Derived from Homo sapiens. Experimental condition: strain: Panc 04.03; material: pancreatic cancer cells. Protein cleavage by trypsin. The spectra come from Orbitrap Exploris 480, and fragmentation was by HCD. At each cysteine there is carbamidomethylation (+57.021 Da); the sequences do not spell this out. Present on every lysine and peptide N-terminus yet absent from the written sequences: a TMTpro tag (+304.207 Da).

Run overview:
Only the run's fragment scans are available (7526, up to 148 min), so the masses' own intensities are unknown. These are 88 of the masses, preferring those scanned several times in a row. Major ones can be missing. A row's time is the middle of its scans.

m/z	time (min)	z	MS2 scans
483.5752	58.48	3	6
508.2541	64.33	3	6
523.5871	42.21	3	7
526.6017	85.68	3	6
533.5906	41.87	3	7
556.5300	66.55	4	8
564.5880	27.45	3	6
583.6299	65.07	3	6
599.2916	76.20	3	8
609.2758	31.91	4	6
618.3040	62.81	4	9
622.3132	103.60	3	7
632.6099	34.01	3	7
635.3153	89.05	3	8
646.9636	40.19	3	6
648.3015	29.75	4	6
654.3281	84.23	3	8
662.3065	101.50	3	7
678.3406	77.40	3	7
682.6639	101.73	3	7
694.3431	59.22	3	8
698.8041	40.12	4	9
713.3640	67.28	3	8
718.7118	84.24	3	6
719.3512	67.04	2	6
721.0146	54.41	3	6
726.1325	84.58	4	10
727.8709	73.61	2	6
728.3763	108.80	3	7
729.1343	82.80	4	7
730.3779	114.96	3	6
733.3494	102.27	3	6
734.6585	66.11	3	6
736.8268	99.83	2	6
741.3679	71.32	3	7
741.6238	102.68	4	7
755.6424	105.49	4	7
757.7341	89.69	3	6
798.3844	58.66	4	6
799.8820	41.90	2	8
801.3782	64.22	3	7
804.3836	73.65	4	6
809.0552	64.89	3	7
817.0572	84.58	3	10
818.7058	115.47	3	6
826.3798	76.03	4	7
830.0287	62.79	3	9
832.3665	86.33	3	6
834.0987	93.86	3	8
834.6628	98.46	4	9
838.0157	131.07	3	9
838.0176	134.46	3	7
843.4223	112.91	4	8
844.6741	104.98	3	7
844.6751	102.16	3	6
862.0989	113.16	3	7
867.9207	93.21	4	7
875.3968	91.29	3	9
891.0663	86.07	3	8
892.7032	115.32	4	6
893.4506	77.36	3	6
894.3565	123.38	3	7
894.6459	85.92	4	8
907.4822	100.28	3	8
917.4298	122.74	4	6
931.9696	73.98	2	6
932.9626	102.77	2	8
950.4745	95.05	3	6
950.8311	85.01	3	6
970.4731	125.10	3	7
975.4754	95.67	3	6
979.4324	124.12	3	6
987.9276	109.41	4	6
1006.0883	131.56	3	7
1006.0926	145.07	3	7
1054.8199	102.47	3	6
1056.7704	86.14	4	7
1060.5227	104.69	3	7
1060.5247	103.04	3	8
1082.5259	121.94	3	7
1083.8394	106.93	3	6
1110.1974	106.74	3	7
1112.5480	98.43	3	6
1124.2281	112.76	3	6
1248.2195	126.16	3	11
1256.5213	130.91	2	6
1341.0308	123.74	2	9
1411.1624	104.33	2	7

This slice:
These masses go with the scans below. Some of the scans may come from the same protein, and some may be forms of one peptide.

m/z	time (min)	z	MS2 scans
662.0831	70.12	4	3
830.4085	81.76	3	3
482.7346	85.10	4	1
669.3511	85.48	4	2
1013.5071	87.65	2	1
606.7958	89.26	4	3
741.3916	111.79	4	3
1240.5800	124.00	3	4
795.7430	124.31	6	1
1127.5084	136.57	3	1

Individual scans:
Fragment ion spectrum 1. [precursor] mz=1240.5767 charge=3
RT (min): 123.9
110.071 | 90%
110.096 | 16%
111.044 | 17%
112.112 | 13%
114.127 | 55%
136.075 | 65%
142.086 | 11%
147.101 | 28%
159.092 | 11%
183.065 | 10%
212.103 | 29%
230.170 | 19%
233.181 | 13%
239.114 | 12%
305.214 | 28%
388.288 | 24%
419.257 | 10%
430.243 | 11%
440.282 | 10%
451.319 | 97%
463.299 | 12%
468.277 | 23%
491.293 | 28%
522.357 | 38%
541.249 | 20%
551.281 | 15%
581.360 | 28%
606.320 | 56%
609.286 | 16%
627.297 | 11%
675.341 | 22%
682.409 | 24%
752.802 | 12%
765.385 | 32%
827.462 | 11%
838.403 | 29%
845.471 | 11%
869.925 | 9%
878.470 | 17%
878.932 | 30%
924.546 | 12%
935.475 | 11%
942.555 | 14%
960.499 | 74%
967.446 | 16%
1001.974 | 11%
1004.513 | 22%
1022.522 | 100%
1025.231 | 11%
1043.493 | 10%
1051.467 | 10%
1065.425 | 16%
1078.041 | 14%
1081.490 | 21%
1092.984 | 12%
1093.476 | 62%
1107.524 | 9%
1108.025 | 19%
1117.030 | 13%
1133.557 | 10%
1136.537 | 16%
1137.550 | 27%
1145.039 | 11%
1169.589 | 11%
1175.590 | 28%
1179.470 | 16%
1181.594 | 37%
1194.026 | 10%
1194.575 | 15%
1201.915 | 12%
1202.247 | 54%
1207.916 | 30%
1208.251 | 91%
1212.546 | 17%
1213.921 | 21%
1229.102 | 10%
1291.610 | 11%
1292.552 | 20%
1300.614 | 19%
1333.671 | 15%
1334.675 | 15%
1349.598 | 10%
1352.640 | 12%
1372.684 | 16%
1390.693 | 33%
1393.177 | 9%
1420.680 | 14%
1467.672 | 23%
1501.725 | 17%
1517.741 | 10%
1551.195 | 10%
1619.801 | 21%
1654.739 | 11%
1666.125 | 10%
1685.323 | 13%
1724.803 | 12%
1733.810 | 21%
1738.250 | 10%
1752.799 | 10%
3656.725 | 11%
Candidates, best first:
1. WDS[Phospho]YENLSADGEVLHTQGPVDGSLY[Phospho]AK, probability 99%
Source protein: Tensin-3 (TNS3, Q68CZ2)
Annotation: y1 451.32, y2 522.36, y3 765.39, y4 878.47, y6 1022.52, y7 1137.55, y9 1333.67, y10 1390.69, y12 1619.80, y13++ 878.93, y14++ 935.48, y17++ 1078.04, b1 491.29, b2 606.32, b5 1065.43, b6 1179.47, b7 1292.55, b18++ 1194.03, b21++ 1349.60, y6-H2O 1004.51, y10-H2O 1372.68, y11-NH3 1501.73, y13-H2O++ 869.93, b3-H3PO4 675.34, b4-H3PO4 838.40, b5-H3PO4 967.45, b6-H3PO4 1081.49, b7-H3PO4 1194.58, b9-H3PO4 1352.64, b10-H3PO4 1467.67, b13-H3PO4 1752.80, b15-H3PO4++ 1001.97, b16-NH3++ 1092.98, b18-H3PO4++ 1145.04, b21-H3PO4++ 1300.61, a1 463.30, precursor-H3PO4+++ 1207.92, int(HT) 239.11, immonium H 110.07, immonium Y 136.08, immonium W 159.09, tag ion 305.21, precursor-H3PO4+++ iso1 1208.25, y9 iso1 1334.68

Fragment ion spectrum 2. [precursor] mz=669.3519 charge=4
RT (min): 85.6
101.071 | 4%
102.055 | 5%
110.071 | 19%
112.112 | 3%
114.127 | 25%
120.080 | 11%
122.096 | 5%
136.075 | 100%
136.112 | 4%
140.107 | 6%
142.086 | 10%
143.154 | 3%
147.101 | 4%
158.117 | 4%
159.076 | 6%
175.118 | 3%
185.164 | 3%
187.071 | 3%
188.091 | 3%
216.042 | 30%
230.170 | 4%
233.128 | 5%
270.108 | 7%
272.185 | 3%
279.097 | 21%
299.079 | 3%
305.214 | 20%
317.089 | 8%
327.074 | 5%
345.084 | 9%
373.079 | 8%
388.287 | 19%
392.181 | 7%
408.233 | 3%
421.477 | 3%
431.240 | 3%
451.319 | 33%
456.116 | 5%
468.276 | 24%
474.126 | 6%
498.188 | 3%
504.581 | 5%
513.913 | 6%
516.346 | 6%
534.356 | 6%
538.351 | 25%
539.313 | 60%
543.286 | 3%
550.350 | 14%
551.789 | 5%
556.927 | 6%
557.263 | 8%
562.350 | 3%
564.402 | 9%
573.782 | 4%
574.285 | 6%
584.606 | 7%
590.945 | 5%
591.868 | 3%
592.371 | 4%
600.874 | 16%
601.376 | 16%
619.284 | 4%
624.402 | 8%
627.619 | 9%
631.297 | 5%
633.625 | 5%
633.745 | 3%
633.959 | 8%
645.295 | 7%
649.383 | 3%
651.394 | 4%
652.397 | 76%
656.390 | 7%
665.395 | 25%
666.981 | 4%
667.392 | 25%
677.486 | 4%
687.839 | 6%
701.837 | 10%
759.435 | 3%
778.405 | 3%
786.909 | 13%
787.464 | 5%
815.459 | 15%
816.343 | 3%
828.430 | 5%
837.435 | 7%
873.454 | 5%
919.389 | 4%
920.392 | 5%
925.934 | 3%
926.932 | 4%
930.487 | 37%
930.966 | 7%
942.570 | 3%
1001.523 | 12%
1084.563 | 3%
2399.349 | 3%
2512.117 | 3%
Candidates, best first:
1. YALYDATY[Phospho]ETKESK, probability 98%
Source protein: Cofilin-1 (CFL1, P23528) (or a close relative)
Annotation: y1 451.32, y2 538.35, y3 667.39, y4++ 550.35, y5++ 600.87, y6++ 665.40, y7++ 786.91, y8++ 837.44, b1 468.28, b2 539.31, b3 652.40, b4 815.46, b5 930.49, b6 1001.52, y3-H2O 649.38, y5-H2O++ 591.87, y6-H2O++ 656.39, y8-H2O++ 828.43, b7-H2O 1084.56, a3 624.40, a4 787.46, int(DA-CO) 159.08, int(DA) 187.07, int(YD) 279.10, int(TY[Phospho]-CO) 317.09, int(TY[Phospho]-H2O) 327.07, int(TY[Phospho]) 345.08, int(Y[Phospho]E) 373.08, int(LYD) 392.18, int(TY[Phospho]E-H2O) 456.12, int(TY[Phospho]E) 474.13, int(TK-H2O) 516.35, int(TK) 534.36, int(KE) 562.35, immonium E 102.06, immonium Y 136.08, immonium Y(ph) 216.04, tag ion 305.21, y5-H2O++ iso1 592.37, y5++ iso1 601.38

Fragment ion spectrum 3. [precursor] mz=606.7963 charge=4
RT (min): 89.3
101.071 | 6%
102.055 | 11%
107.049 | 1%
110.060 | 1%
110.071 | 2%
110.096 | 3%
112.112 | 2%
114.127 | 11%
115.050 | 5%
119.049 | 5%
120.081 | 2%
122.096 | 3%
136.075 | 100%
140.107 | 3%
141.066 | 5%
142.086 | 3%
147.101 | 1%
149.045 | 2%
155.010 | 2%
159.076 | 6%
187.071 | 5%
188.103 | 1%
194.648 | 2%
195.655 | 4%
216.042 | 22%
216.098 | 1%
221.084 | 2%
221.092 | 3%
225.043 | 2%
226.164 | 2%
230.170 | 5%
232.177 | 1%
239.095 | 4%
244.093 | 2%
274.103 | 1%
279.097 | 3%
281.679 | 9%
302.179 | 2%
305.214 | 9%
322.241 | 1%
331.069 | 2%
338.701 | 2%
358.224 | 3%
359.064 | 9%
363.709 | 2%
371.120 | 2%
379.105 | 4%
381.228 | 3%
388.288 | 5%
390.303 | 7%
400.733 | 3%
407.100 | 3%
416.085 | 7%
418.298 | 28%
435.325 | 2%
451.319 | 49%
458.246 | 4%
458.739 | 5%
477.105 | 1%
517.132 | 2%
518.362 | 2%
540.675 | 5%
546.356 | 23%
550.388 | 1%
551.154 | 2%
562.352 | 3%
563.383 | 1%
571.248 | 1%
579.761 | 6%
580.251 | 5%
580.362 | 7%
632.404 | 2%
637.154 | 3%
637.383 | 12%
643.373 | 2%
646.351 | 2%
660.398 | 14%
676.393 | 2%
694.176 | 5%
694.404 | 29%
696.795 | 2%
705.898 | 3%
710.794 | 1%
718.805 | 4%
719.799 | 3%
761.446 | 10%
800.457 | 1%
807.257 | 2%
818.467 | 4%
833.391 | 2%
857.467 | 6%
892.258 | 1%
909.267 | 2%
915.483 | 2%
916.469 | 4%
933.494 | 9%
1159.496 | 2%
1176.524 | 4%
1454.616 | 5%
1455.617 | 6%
Candidates, best first:
1. IQNTGDY[Phospho]YDLYGGEK, probability 90%
2. IQNTGDYY[Phospho]DLYGGEK, probability 10%
Source protein: Tyrosine-protein phosphatase non-receptor type 11 (PTPN11, Q06124)
Annotation (first sequence): y1 451.32, y1++ 226.16, y2 580.36, y3 637.38, y4 694.40, y5 857.47, b1 418.30, b2 546.36, b3 660.40, b4 761.45, b5 818.47, b6 933.49, b7 1176.52, b9 1454.62, y2-H2O 562.35, y2-H2O++ 281.68, y4-H2O 676.39, y4-H2O++ 338.70, b3-NH3 643.37, b5-H2O 800.46, b6-H2O 915.48, b6-NH3 916.47, b7-NH3 1159.50, a1 390.30, a2 518.36, a3 632.40, int(GG) 115.05, int(TG-H2O) 141.07, int(TG) 159.08, int(GE) 187.07, int(NT-CO) 188.10, int(NT) 216.10, int(YG) 221.09, int(GGE) 244.09, int(TGD) 274.10, int(YD) 279.10, int(DY[Phospho]-CO) 331.07, int(DY[Phospho]) 359.06, int(Y[Phospho]Y-CO) 379.11, int(Y[Phospho]Y) 407.10, int(GDY[Phospho]) 416.09, int(TGDY[Phospho]) 517.13, int(DY[Phospho]YD) 637.15, immonium Q 101.07, immonium E 102.06, immonium Y 136.08, immonium Y(ph) 216.04, tag ion 305.21, b9 iso1 1455.62

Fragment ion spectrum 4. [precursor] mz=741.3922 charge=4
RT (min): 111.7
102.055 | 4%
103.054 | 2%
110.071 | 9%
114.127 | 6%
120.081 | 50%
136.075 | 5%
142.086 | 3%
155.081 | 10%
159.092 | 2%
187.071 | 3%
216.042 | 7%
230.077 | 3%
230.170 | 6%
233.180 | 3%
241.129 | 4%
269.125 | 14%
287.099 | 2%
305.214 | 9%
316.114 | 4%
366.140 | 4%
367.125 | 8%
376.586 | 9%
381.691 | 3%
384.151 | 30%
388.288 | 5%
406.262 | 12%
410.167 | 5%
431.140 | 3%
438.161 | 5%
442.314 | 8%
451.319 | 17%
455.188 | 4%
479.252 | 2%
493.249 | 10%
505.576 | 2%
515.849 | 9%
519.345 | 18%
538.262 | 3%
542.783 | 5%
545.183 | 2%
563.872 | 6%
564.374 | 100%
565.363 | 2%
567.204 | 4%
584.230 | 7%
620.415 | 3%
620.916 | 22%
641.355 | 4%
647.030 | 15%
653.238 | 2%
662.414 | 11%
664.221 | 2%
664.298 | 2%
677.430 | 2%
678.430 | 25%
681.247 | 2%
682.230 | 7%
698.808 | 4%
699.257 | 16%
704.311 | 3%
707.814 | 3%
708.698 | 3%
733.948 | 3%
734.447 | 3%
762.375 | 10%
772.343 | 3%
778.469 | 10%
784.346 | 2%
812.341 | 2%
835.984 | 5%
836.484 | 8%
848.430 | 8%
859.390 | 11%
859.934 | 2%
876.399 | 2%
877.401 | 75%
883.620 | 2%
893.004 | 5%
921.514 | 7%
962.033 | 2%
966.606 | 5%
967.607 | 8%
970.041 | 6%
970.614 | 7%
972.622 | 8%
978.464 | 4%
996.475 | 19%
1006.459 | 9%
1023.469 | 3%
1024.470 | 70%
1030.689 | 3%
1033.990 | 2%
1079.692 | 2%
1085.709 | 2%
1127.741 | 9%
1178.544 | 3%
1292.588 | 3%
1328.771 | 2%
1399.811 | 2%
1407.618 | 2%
Candidates, best first:
1. TLY[Phospho]DFPGNDAEDLPFKK, probability 99%
Source protein: Crk-like protein (CRKL, P46109)
Annotation: y1 451.32, y2 883.62, y2++ 442.31, y3 1030.69, y3++ 515.85, y4 1127.74, y4++ 564.37, y4+++ 376.59, y5++ 620.92, y6++ 678.43, y8++ 778.47, y9++ 835.98, y10++ 893.00, y11++ 921.51, y12++ 970.04, y12+++ 647.03, b1 406.26, b2 519.35, b3 762.38, b4 877.40, b5 1024.47, b7 1178.54, b8 1292.59, b9 1407.62, y7-H2O++ 733.95, b4-H2O 859.39, b5-H2O 1006.46, a5 996.48, int(PG) 155.08, int(DA) 187.07, int(ND) 230.08, int(PGN) 269.13, int(GND) 287.10, int(DAE) 316.11, int(PGND) 384.15, int(DAED) 431.14, int(PGNDA) 455.19, int(PGNDAE) 584.23, int(PFK) 677.43, immonium E 102.06, immonium F 120.08, immonium Y 136.08, immonium Y(ph) 216.04, tag ion 305.21, y7-H2O++ iso1 734.45, y9++ iso1 836.48

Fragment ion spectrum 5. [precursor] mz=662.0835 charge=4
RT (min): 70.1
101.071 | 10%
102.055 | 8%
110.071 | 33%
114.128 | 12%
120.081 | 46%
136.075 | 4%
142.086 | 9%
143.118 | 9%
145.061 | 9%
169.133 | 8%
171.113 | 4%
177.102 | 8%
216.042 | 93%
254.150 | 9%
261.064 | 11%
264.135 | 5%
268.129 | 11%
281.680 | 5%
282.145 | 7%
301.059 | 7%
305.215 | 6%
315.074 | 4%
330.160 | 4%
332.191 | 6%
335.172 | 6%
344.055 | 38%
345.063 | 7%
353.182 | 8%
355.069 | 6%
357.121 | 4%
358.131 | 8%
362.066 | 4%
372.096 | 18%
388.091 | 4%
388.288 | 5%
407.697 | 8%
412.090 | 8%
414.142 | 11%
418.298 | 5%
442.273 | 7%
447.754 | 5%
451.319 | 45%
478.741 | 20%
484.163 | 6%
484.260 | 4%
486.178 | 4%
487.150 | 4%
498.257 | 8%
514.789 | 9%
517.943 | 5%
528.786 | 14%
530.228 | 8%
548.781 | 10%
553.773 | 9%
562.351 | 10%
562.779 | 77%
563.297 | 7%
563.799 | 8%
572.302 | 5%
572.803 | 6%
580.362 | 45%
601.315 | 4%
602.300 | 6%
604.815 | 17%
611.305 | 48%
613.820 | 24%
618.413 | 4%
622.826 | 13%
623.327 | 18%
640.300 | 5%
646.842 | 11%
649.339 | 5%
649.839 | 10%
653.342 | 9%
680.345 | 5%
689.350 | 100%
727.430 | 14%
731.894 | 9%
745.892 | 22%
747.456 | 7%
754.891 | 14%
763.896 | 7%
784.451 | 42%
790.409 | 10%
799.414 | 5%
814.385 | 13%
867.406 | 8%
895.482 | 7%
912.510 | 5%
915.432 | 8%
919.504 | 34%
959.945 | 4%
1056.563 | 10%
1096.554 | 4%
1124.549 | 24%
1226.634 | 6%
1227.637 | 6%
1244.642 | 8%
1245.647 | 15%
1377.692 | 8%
Candidates, best first:
1. RSDSASSEPVGIY[Phospho]QGFEK, probability 99%
Source protein: Protein kinase C delta type (PRKCD, Q05655)
Annotation: y1 451.32, y2 580.36, y3 727.43, y4 784.45, y5 912.51, b3++ 332.19, b7++ 498.26, b8 1124.55, b8++ 562.78, b9++ 611.31, b11 1377.69, b11++ 689.35, b12++ 745.89, b13++ 867.41, b15++ 959.95, y2-H2O 562.35, y2-H2O++ 281.68, y5-NH3 895.48, y5-H2O++ 447.75, b8-H2O++ 553.77, b9-H2O++ 602.30, b11-H2O++ 680.35, a8 1096.55, int(GI-CO) 143.12, int(GI) 171.11, int(PVG) 254.15, int(IY[Phospho]) 357.12, int(Y[Phospho]Q) 372.10, int(GIY[Phospho]) 414.14, immonium Q 101.07, immonium E 102.06, immonium F 120.08, immonium Y 136.08, immonium Y(ph) 216.04, tag ion 305.22

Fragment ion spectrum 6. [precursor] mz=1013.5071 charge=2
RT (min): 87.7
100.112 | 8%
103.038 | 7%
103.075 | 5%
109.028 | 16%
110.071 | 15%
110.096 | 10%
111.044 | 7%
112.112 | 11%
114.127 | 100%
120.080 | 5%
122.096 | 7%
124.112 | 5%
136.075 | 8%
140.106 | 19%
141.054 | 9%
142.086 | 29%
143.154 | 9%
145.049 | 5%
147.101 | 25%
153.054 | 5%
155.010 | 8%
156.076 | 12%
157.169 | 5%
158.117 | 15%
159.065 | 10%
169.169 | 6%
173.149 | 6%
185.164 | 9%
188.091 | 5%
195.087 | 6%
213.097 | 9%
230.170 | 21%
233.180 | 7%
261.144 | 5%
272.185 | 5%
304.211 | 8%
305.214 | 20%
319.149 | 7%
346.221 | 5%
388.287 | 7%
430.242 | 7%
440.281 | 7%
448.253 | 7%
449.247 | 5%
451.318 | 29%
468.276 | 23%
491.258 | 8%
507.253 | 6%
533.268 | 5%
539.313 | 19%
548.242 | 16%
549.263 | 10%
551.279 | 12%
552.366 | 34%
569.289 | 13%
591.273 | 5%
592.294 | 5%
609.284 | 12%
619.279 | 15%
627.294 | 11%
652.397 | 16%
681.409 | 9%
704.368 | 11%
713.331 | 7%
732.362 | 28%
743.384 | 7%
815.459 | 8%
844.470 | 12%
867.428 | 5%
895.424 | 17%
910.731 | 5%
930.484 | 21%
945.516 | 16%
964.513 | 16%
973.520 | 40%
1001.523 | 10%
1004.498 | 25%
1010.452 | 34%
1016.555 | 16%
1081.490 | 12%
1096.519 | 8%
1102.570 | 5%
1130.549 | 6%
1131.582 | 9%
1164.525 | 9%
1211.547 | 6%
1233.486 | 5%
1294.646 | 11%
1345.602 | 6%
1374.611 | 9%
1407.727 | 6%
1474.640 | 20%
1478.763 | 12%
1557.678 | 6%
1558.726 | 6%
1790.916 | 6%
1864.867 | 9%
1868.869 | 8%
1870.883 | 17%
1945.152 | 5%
Candidates, best first:
1. Y[Phospho]ALYDATYETK, probability 98%
Source protein: Cofilin-1 (CFL1, P23528) (or a close relative)
Annotation: y1 451.32, y2 552.37, y3 681.41, y4 844.47, y5 945.52, y6 1016.56, y7 1131.58, y8 1294.65, y9 1407.73, y9++ 704.37, y10 1478.76, b1 548.24, b2 619.28, b3 732.36, b4 895.42, b5 1010.45, b6 1081.49, b8 1345.60, b9 1474.64, b7-H2O 1164.53, b10-H2O 1557.68, a4 867.43, precursor-H3PO4++ 964.51, precursor-H2O++ 1004.50, immonium Y 136.08, tag ion 305.21

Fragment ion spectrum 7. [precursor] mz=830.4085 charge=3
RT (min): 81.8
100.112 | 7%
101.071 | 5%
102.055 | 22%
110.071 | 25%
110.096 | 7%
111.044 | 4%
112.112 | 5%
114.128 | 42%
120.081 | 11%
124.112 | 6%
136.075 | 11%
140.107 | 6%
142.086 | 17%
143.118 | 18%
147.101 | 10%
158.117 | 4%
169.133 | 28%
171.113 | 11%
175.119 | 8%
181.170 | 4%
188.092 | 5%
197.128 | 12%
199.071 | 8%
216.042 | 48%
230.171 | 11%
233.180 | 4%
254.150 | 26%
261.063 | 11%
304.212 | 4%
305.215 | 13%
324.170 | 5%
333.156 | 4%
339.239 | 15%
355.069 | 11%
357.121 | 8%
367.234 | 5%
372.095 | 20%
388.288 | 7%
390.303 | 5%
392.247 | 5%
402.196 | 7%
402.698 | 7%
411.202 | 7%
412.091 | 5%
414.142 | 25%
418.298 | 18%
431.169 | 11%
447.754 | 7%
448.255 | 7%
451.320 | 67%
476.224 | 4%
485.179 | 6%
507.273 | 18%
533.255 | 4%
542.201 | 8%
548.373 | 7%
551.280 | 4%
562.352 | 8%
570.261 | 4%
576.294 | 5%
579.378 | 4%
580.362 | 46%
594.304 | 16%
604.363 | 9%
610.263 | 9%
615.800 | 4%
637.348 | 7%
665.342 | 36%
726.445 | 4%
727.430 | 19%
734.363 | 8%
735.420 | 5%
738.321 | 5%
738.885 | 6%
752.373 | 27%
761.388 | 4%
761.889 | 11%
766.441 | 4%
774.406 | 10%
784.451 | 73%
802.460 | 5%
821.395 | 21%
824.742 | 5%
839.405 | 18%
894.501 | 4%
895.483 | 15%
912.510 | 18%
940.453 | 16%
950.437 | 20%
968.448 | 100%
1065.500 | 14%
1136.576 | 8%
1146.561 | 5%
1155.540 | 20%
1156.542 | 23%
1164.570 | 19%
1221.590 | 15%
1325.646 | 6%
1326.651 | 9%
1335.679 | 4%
Compared with scan 5, the neutral mass is about 156.10 Da lighter. Shared peaks include scan 5's y1, y2, y3, y4 and y5. Moved by the same mass: that scan's b8 to 968.45 (b7 here), b11 to 1221.59 (b10 here).
Candidates, best first:
1. SDSASSEPVGIY[Phospho]QGFEK, probability 99%
Source protein: Protein kinase C delta type (PRKCD, Q05655)
Annotation: y1 451.32, y2 580.36, y3 727.43, y4 784.45, y5 912.51, y6 1155.54, y8 1325.65, y10++ 761.39, b1 392.25, b2 507.27, b3 594.30, b4 665.34, b5 752.37, b6 839.41, b7 968.45, b8 1065.50, b9 1164.57, b10 1221.59, y2-H2O 562.35, y4-H2O 766.44, y5-H2O 894.50, y5-NH3 895.48, y5-H2O++ 447.75, b3-H2O 576.29, b5-H2O 734.36, b6-H2O 821.40, b7-H2O 950.44, b9-H2O 1146.56, a4 637.35, a7 940.45, a9 1136.58, int(GI-CO) 143.12, int(PV-CO) 169.13, int(GI) 171.11, int(PV) 197.13, int(PVG) 254.15, int(QGF) 333.16, int(IY[Phospho]) 357.12, int(PVGI) 367.23, int(Y[Phospho]Q) 372.10, int(GIY[Phospho]) 414.14, int(IY[Phospho]Q) 485.18, int(GIY[Phospho]Q) 542.20, int(PVGIY[Phospho]) 610.26, int(PVGIY[Phospho]Q) 738.32, immonium Q 101.07, immonium E 102.06, immonium F 120.08, immonium Y 136.08, immonium Y(ph) 216.04, tag ion 305.22, y5-H2O++ iso1 448.26, y6 iso1 1156.54, y8 iso1 1326.65

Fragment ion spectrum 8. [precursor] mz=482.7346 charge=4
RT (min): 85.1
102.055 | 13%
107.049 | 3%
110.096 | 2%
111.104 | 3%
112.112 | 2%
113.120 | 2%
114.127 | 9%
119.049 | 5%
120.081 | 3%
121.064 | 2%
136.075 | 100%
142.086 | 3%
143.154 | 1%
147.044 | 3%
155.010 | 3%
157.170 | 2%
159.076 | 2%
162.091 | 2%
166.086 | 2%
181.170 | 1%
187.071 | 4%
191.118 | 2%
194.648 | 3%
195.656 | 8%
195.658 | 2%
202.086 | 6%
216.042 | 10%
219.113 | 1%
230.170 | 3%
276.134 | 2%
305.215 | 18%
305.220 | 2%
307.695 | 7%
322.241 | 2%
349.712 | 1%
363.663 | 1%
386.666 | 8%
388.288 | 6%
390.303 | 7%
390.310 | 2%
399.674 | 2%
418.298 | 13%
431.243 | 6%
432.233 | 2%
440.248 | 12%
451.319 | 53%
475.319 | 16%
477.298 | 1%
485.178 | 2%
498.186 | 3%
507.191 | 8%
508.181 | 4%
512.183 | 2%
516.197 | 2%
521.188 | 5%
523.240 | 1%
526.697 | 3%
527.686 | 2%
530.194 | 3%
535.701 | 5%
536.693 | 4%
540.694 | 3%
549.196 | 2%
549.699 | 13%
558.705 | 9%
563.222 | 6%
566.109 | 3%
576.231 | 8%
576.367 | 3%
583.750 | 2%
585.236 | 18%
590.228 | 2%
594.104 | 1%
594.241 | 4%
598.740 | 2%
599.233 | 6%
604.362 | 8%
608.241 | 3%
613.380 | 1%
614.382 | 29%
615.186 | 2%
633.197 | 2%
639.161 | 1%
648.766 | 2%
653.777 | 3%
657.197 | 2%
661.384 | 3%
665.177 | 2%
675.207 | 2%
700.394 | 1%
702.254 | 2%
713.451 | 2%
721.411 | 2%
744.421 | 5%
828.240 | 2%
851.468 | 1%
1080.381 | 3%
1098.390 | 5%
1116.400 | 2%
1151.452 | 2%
Candidates, best first:
1. LGEGS[Phospho]Y[Phospho]GSVYK, probability 60%
2. LGEGSY[Phospho]GS[Phospho]VYK, probability 35%
Source protein: Serine/threonine-protein kinase 4 (STK4, Q13043)
Annotation (first sequence): y1 451.32, y2 614.38, y2++ 307.70, y3 713.45, b1 418.30, b2 475.32, b3 604.36, b4 661.38, y8-H2O++ 653.78, a1 390.30, a3 576.37, int(GE-CO) 159.08, int(GE) 187.07, immonium E 102.06, immonium Y 136.08, immonium Y(ph) 216.04, tag ion 305.22

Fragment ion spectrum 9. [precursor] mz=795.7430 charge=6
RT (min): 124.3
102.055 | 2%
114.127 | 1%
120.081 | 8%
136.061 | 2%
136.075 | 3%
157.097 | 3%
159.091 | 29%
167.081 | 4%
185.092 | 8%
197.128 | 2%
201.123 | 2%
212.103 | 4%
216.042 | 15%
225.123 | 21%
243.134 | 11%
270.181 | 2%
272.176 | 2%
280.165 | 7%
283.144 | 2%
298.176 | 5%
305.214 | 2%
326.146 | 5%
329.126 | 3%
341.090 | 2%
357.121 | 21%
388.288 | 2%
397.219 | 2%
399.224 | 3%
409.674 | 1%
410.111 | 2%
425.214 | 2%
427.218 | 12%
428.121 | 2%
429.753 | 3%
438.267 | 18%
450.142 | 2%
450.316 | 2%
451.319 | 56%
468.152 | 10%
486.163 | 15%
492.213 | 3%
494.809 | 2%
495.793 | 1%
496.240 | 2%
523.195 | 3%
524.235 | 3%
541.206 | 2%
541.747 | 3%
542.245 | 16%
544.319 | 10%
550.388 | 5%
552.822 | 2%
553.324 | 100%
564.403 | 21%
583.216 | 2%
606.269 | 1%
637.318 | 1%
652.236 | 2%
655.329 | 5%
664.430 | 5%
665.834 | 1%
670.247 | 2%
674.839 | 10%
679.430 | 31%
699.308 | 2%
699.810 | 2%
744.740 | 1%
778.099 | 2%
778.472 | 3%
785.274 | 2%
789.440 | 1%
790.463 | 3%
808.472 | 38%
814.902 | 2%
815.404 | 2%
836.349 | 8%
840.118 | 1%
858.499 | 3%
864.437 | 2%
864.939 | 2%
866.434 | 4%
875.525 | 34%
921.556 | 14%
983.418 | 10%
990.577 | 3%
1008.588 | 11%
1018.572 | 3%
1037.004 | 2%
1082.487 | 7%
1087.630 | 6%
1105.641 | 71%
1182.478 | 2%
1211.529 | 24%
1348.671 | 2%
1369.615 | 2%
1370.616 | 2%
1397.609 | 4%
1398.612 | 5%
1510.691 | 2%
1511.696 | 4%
Candidates, best first: none found

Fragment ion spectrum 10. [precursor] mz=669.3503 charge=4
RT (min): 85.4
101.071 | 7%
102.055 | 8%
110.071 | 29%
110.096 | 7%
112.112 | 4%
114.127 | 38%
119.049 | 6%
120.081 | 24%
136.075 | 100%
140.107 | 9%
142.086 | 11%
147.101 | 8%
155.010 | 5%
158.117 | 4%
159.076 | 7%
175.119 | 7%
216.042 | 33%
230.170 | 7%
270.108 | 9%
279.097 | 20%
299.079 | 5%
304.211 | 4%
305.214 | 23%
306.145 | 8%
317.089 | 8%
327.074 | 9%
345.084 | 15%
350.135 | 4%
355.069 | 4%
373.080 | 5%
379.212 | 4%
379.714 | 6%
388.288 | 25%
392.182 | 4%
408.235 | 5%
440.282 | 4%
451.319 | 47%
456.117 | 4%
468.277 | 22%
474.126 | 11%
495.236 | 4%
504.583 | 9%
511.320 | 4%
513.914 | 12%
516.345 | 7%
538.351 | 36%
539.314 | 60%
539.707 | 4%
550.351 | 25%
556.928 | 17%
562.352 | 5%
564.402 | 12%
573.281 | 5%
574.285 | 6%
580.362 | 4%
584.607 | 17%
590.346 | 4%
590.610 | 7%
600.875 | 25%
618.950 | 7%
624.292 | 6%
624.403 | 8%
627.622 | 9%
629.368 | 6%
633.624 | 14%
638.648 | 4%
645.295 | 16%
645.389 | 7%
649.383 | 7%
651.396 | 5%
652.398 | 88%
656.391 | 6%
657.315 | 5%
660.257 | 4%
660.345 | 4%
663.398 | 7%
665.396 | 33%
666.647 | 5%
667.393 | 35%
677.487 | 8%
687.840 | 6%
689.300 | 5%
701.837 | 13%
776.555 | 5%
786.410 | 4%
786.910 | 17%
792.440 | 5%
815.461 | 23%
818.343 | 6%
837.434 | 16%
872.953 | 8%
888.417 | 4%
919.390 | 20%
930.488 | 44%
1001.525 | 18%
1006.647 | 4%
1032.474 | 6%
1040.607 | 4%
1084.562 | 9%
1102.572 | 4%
Same precursor as scan 2 and at about the same time. Recurring here: that scan's y1, y2, y3, y4++, y5++, y6++, y7++ and y8++.
Candidates, best first:
1. YALYDATY[Phospho]ETKESK, probability 99%
Source protein: Cofilin-1 (CFL1, P23528) (or a close relative)
Annotation: y1 451.32, y2 538.35, y3 667.39, y4++ 550.35, y5++ 600.88, y6++ 665.40, y7++ 786.91, y8++ 837.43, y9++ 872.95, b1 468.28, b2 539.31, b3 652.40, b4 815.46, b5 930.49, b6 1001.53, b7 1102.57, y3-H2O 649.38, y6-H2O++ 656.39, b7-H2O 1084.56, a1 440.28, a2 511.32, a3 624.40, int(YD) 279.10, int(TY[Phospho]-CO) 317.09, int(TY[Phospho]-H2O) 327.07, int(TY[Phospho]) 345.08, int(YDA) 350.14, int(Y[Phospho]E-H2O) 355.07, int(Y[Phospho]E) 373.08, int(LYD) 392.18, int(TY[Phospho]E-H2O) 456.12, int(TY[Phospho]E) 474.13, int(KE) 562.35, int(ETK-H2O) 645.39, int(ETK) 663.40, int(ETKE) 792.44, immonium E 102.06, immonium Y 136.08, immonium Y(ph) 216.04, tag ion 305.21

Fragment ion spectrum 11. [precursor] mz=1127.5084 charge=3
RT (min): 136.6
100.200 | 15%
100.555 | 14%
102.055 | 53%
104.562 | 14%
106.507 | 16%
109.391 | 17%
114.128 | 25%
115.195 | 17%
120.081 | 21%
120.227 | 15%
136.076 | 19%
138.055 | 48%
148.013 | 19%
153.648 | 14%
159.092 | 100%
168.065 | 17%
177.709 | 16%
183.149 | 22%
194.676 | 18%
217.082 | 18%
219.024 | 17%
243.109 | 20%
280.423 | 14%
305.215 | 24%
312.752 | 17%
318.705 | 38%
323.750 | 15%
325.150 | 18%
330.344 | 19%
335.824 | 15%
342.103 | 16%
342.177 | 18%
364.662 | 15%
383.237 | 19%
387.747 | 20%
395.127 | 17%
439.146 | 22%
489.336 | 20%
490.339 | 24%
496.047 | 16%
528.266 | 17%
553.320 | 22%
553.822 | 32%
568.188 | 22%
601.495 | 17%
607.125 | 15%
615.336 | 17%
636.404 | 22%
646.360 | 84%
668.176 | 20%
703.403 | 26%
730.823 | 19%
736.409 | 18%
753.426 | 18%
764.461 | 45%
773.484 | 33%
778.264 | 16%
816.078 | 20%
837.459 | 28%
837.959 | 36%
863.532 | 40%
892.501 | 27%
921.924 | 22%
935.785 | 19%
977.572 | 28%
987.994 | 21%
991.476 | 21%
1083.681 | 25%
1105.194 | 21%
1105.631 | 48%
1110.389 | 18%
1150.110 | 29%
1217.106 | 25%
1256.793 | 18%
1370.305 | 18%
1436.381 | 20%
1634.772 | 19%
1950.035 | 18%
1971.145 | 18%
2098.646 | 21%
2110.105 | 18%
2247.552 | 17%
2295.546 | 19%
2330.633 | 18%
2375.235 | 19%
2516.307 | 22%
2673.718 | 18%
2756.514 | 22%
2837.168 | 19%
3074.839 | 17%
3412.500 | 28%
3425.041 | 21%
Candidates, best first:
1. ALFQVNQWLTWLETAEEEES[Phospho]EEEAD, probability 35%
2. ALFQVNQWLT[Phospho]WLETAEEEESEEEAD, probability 30%
3. ALFQVNQWLTWLET[Phospho]AEEEESEEEAD, probability 25%
Source protein: Eukaryotic translation initiation factor 4 gamma 2 (EIF4G2, P78344)
Annotation (first sequence): b2 489.34, b3 636.40, b4 764.46, b5 863.53, b6 977.57, b7 1105.63, immonium E 102.06, immonium F 120.08, immonium W 159.09, tag ion 305.22

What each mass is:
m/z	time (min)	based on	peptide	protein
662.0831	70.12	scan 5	RSDSASSEPVGIY[Phospho]QGFEK	PRKCD
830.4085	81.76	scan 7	SDSASSEPVGIY[Phospho]QGFEK	PRKCD
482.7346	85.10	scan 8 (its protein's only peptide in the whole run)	LGEGS[Phospho]Y[Phospho]GSVYK (site uncertain)	STK4 (rests on one peptide)
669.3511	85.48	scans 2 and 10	YALYDATY[Phospho]ETKESK	CFL1 (or a close relative)
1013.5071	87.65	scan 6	Y[Phospho]ALYDATYETK	CFL1 (or a close relative)
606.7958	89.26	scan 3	IQNTGDY[Phospho]YDLYGGEK (site uncertain)	PTPN11
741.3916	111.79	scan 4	TLY[Phospho]DFPGNDAEDLPFKK	CRKL
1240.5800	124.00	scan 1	WDS[Phospho]YENLSADGEVLHTQGPVDGSLY[Phospho]AK	TNS3
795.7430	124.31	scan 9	unlabelled	-
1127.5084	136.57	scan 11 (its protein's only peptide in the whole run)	ALFQVNQWLTWLETAEEEES[Phospho]EEEAD (site uncertain)	EIF4G2 (rests on one peptide)

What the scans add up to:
- Scans 2, 6 and 10: 2 peptides of Cofilin-1 (CFL1, P23528). These scans cover residues 82-95 of its 166 residues. Each could also come from a close relative.
- Scans 5 and 7: 2 peptides of Protein kinase C delta type (PRKCD, Q05655). These scans cover residues 301-318 of its 676 residues.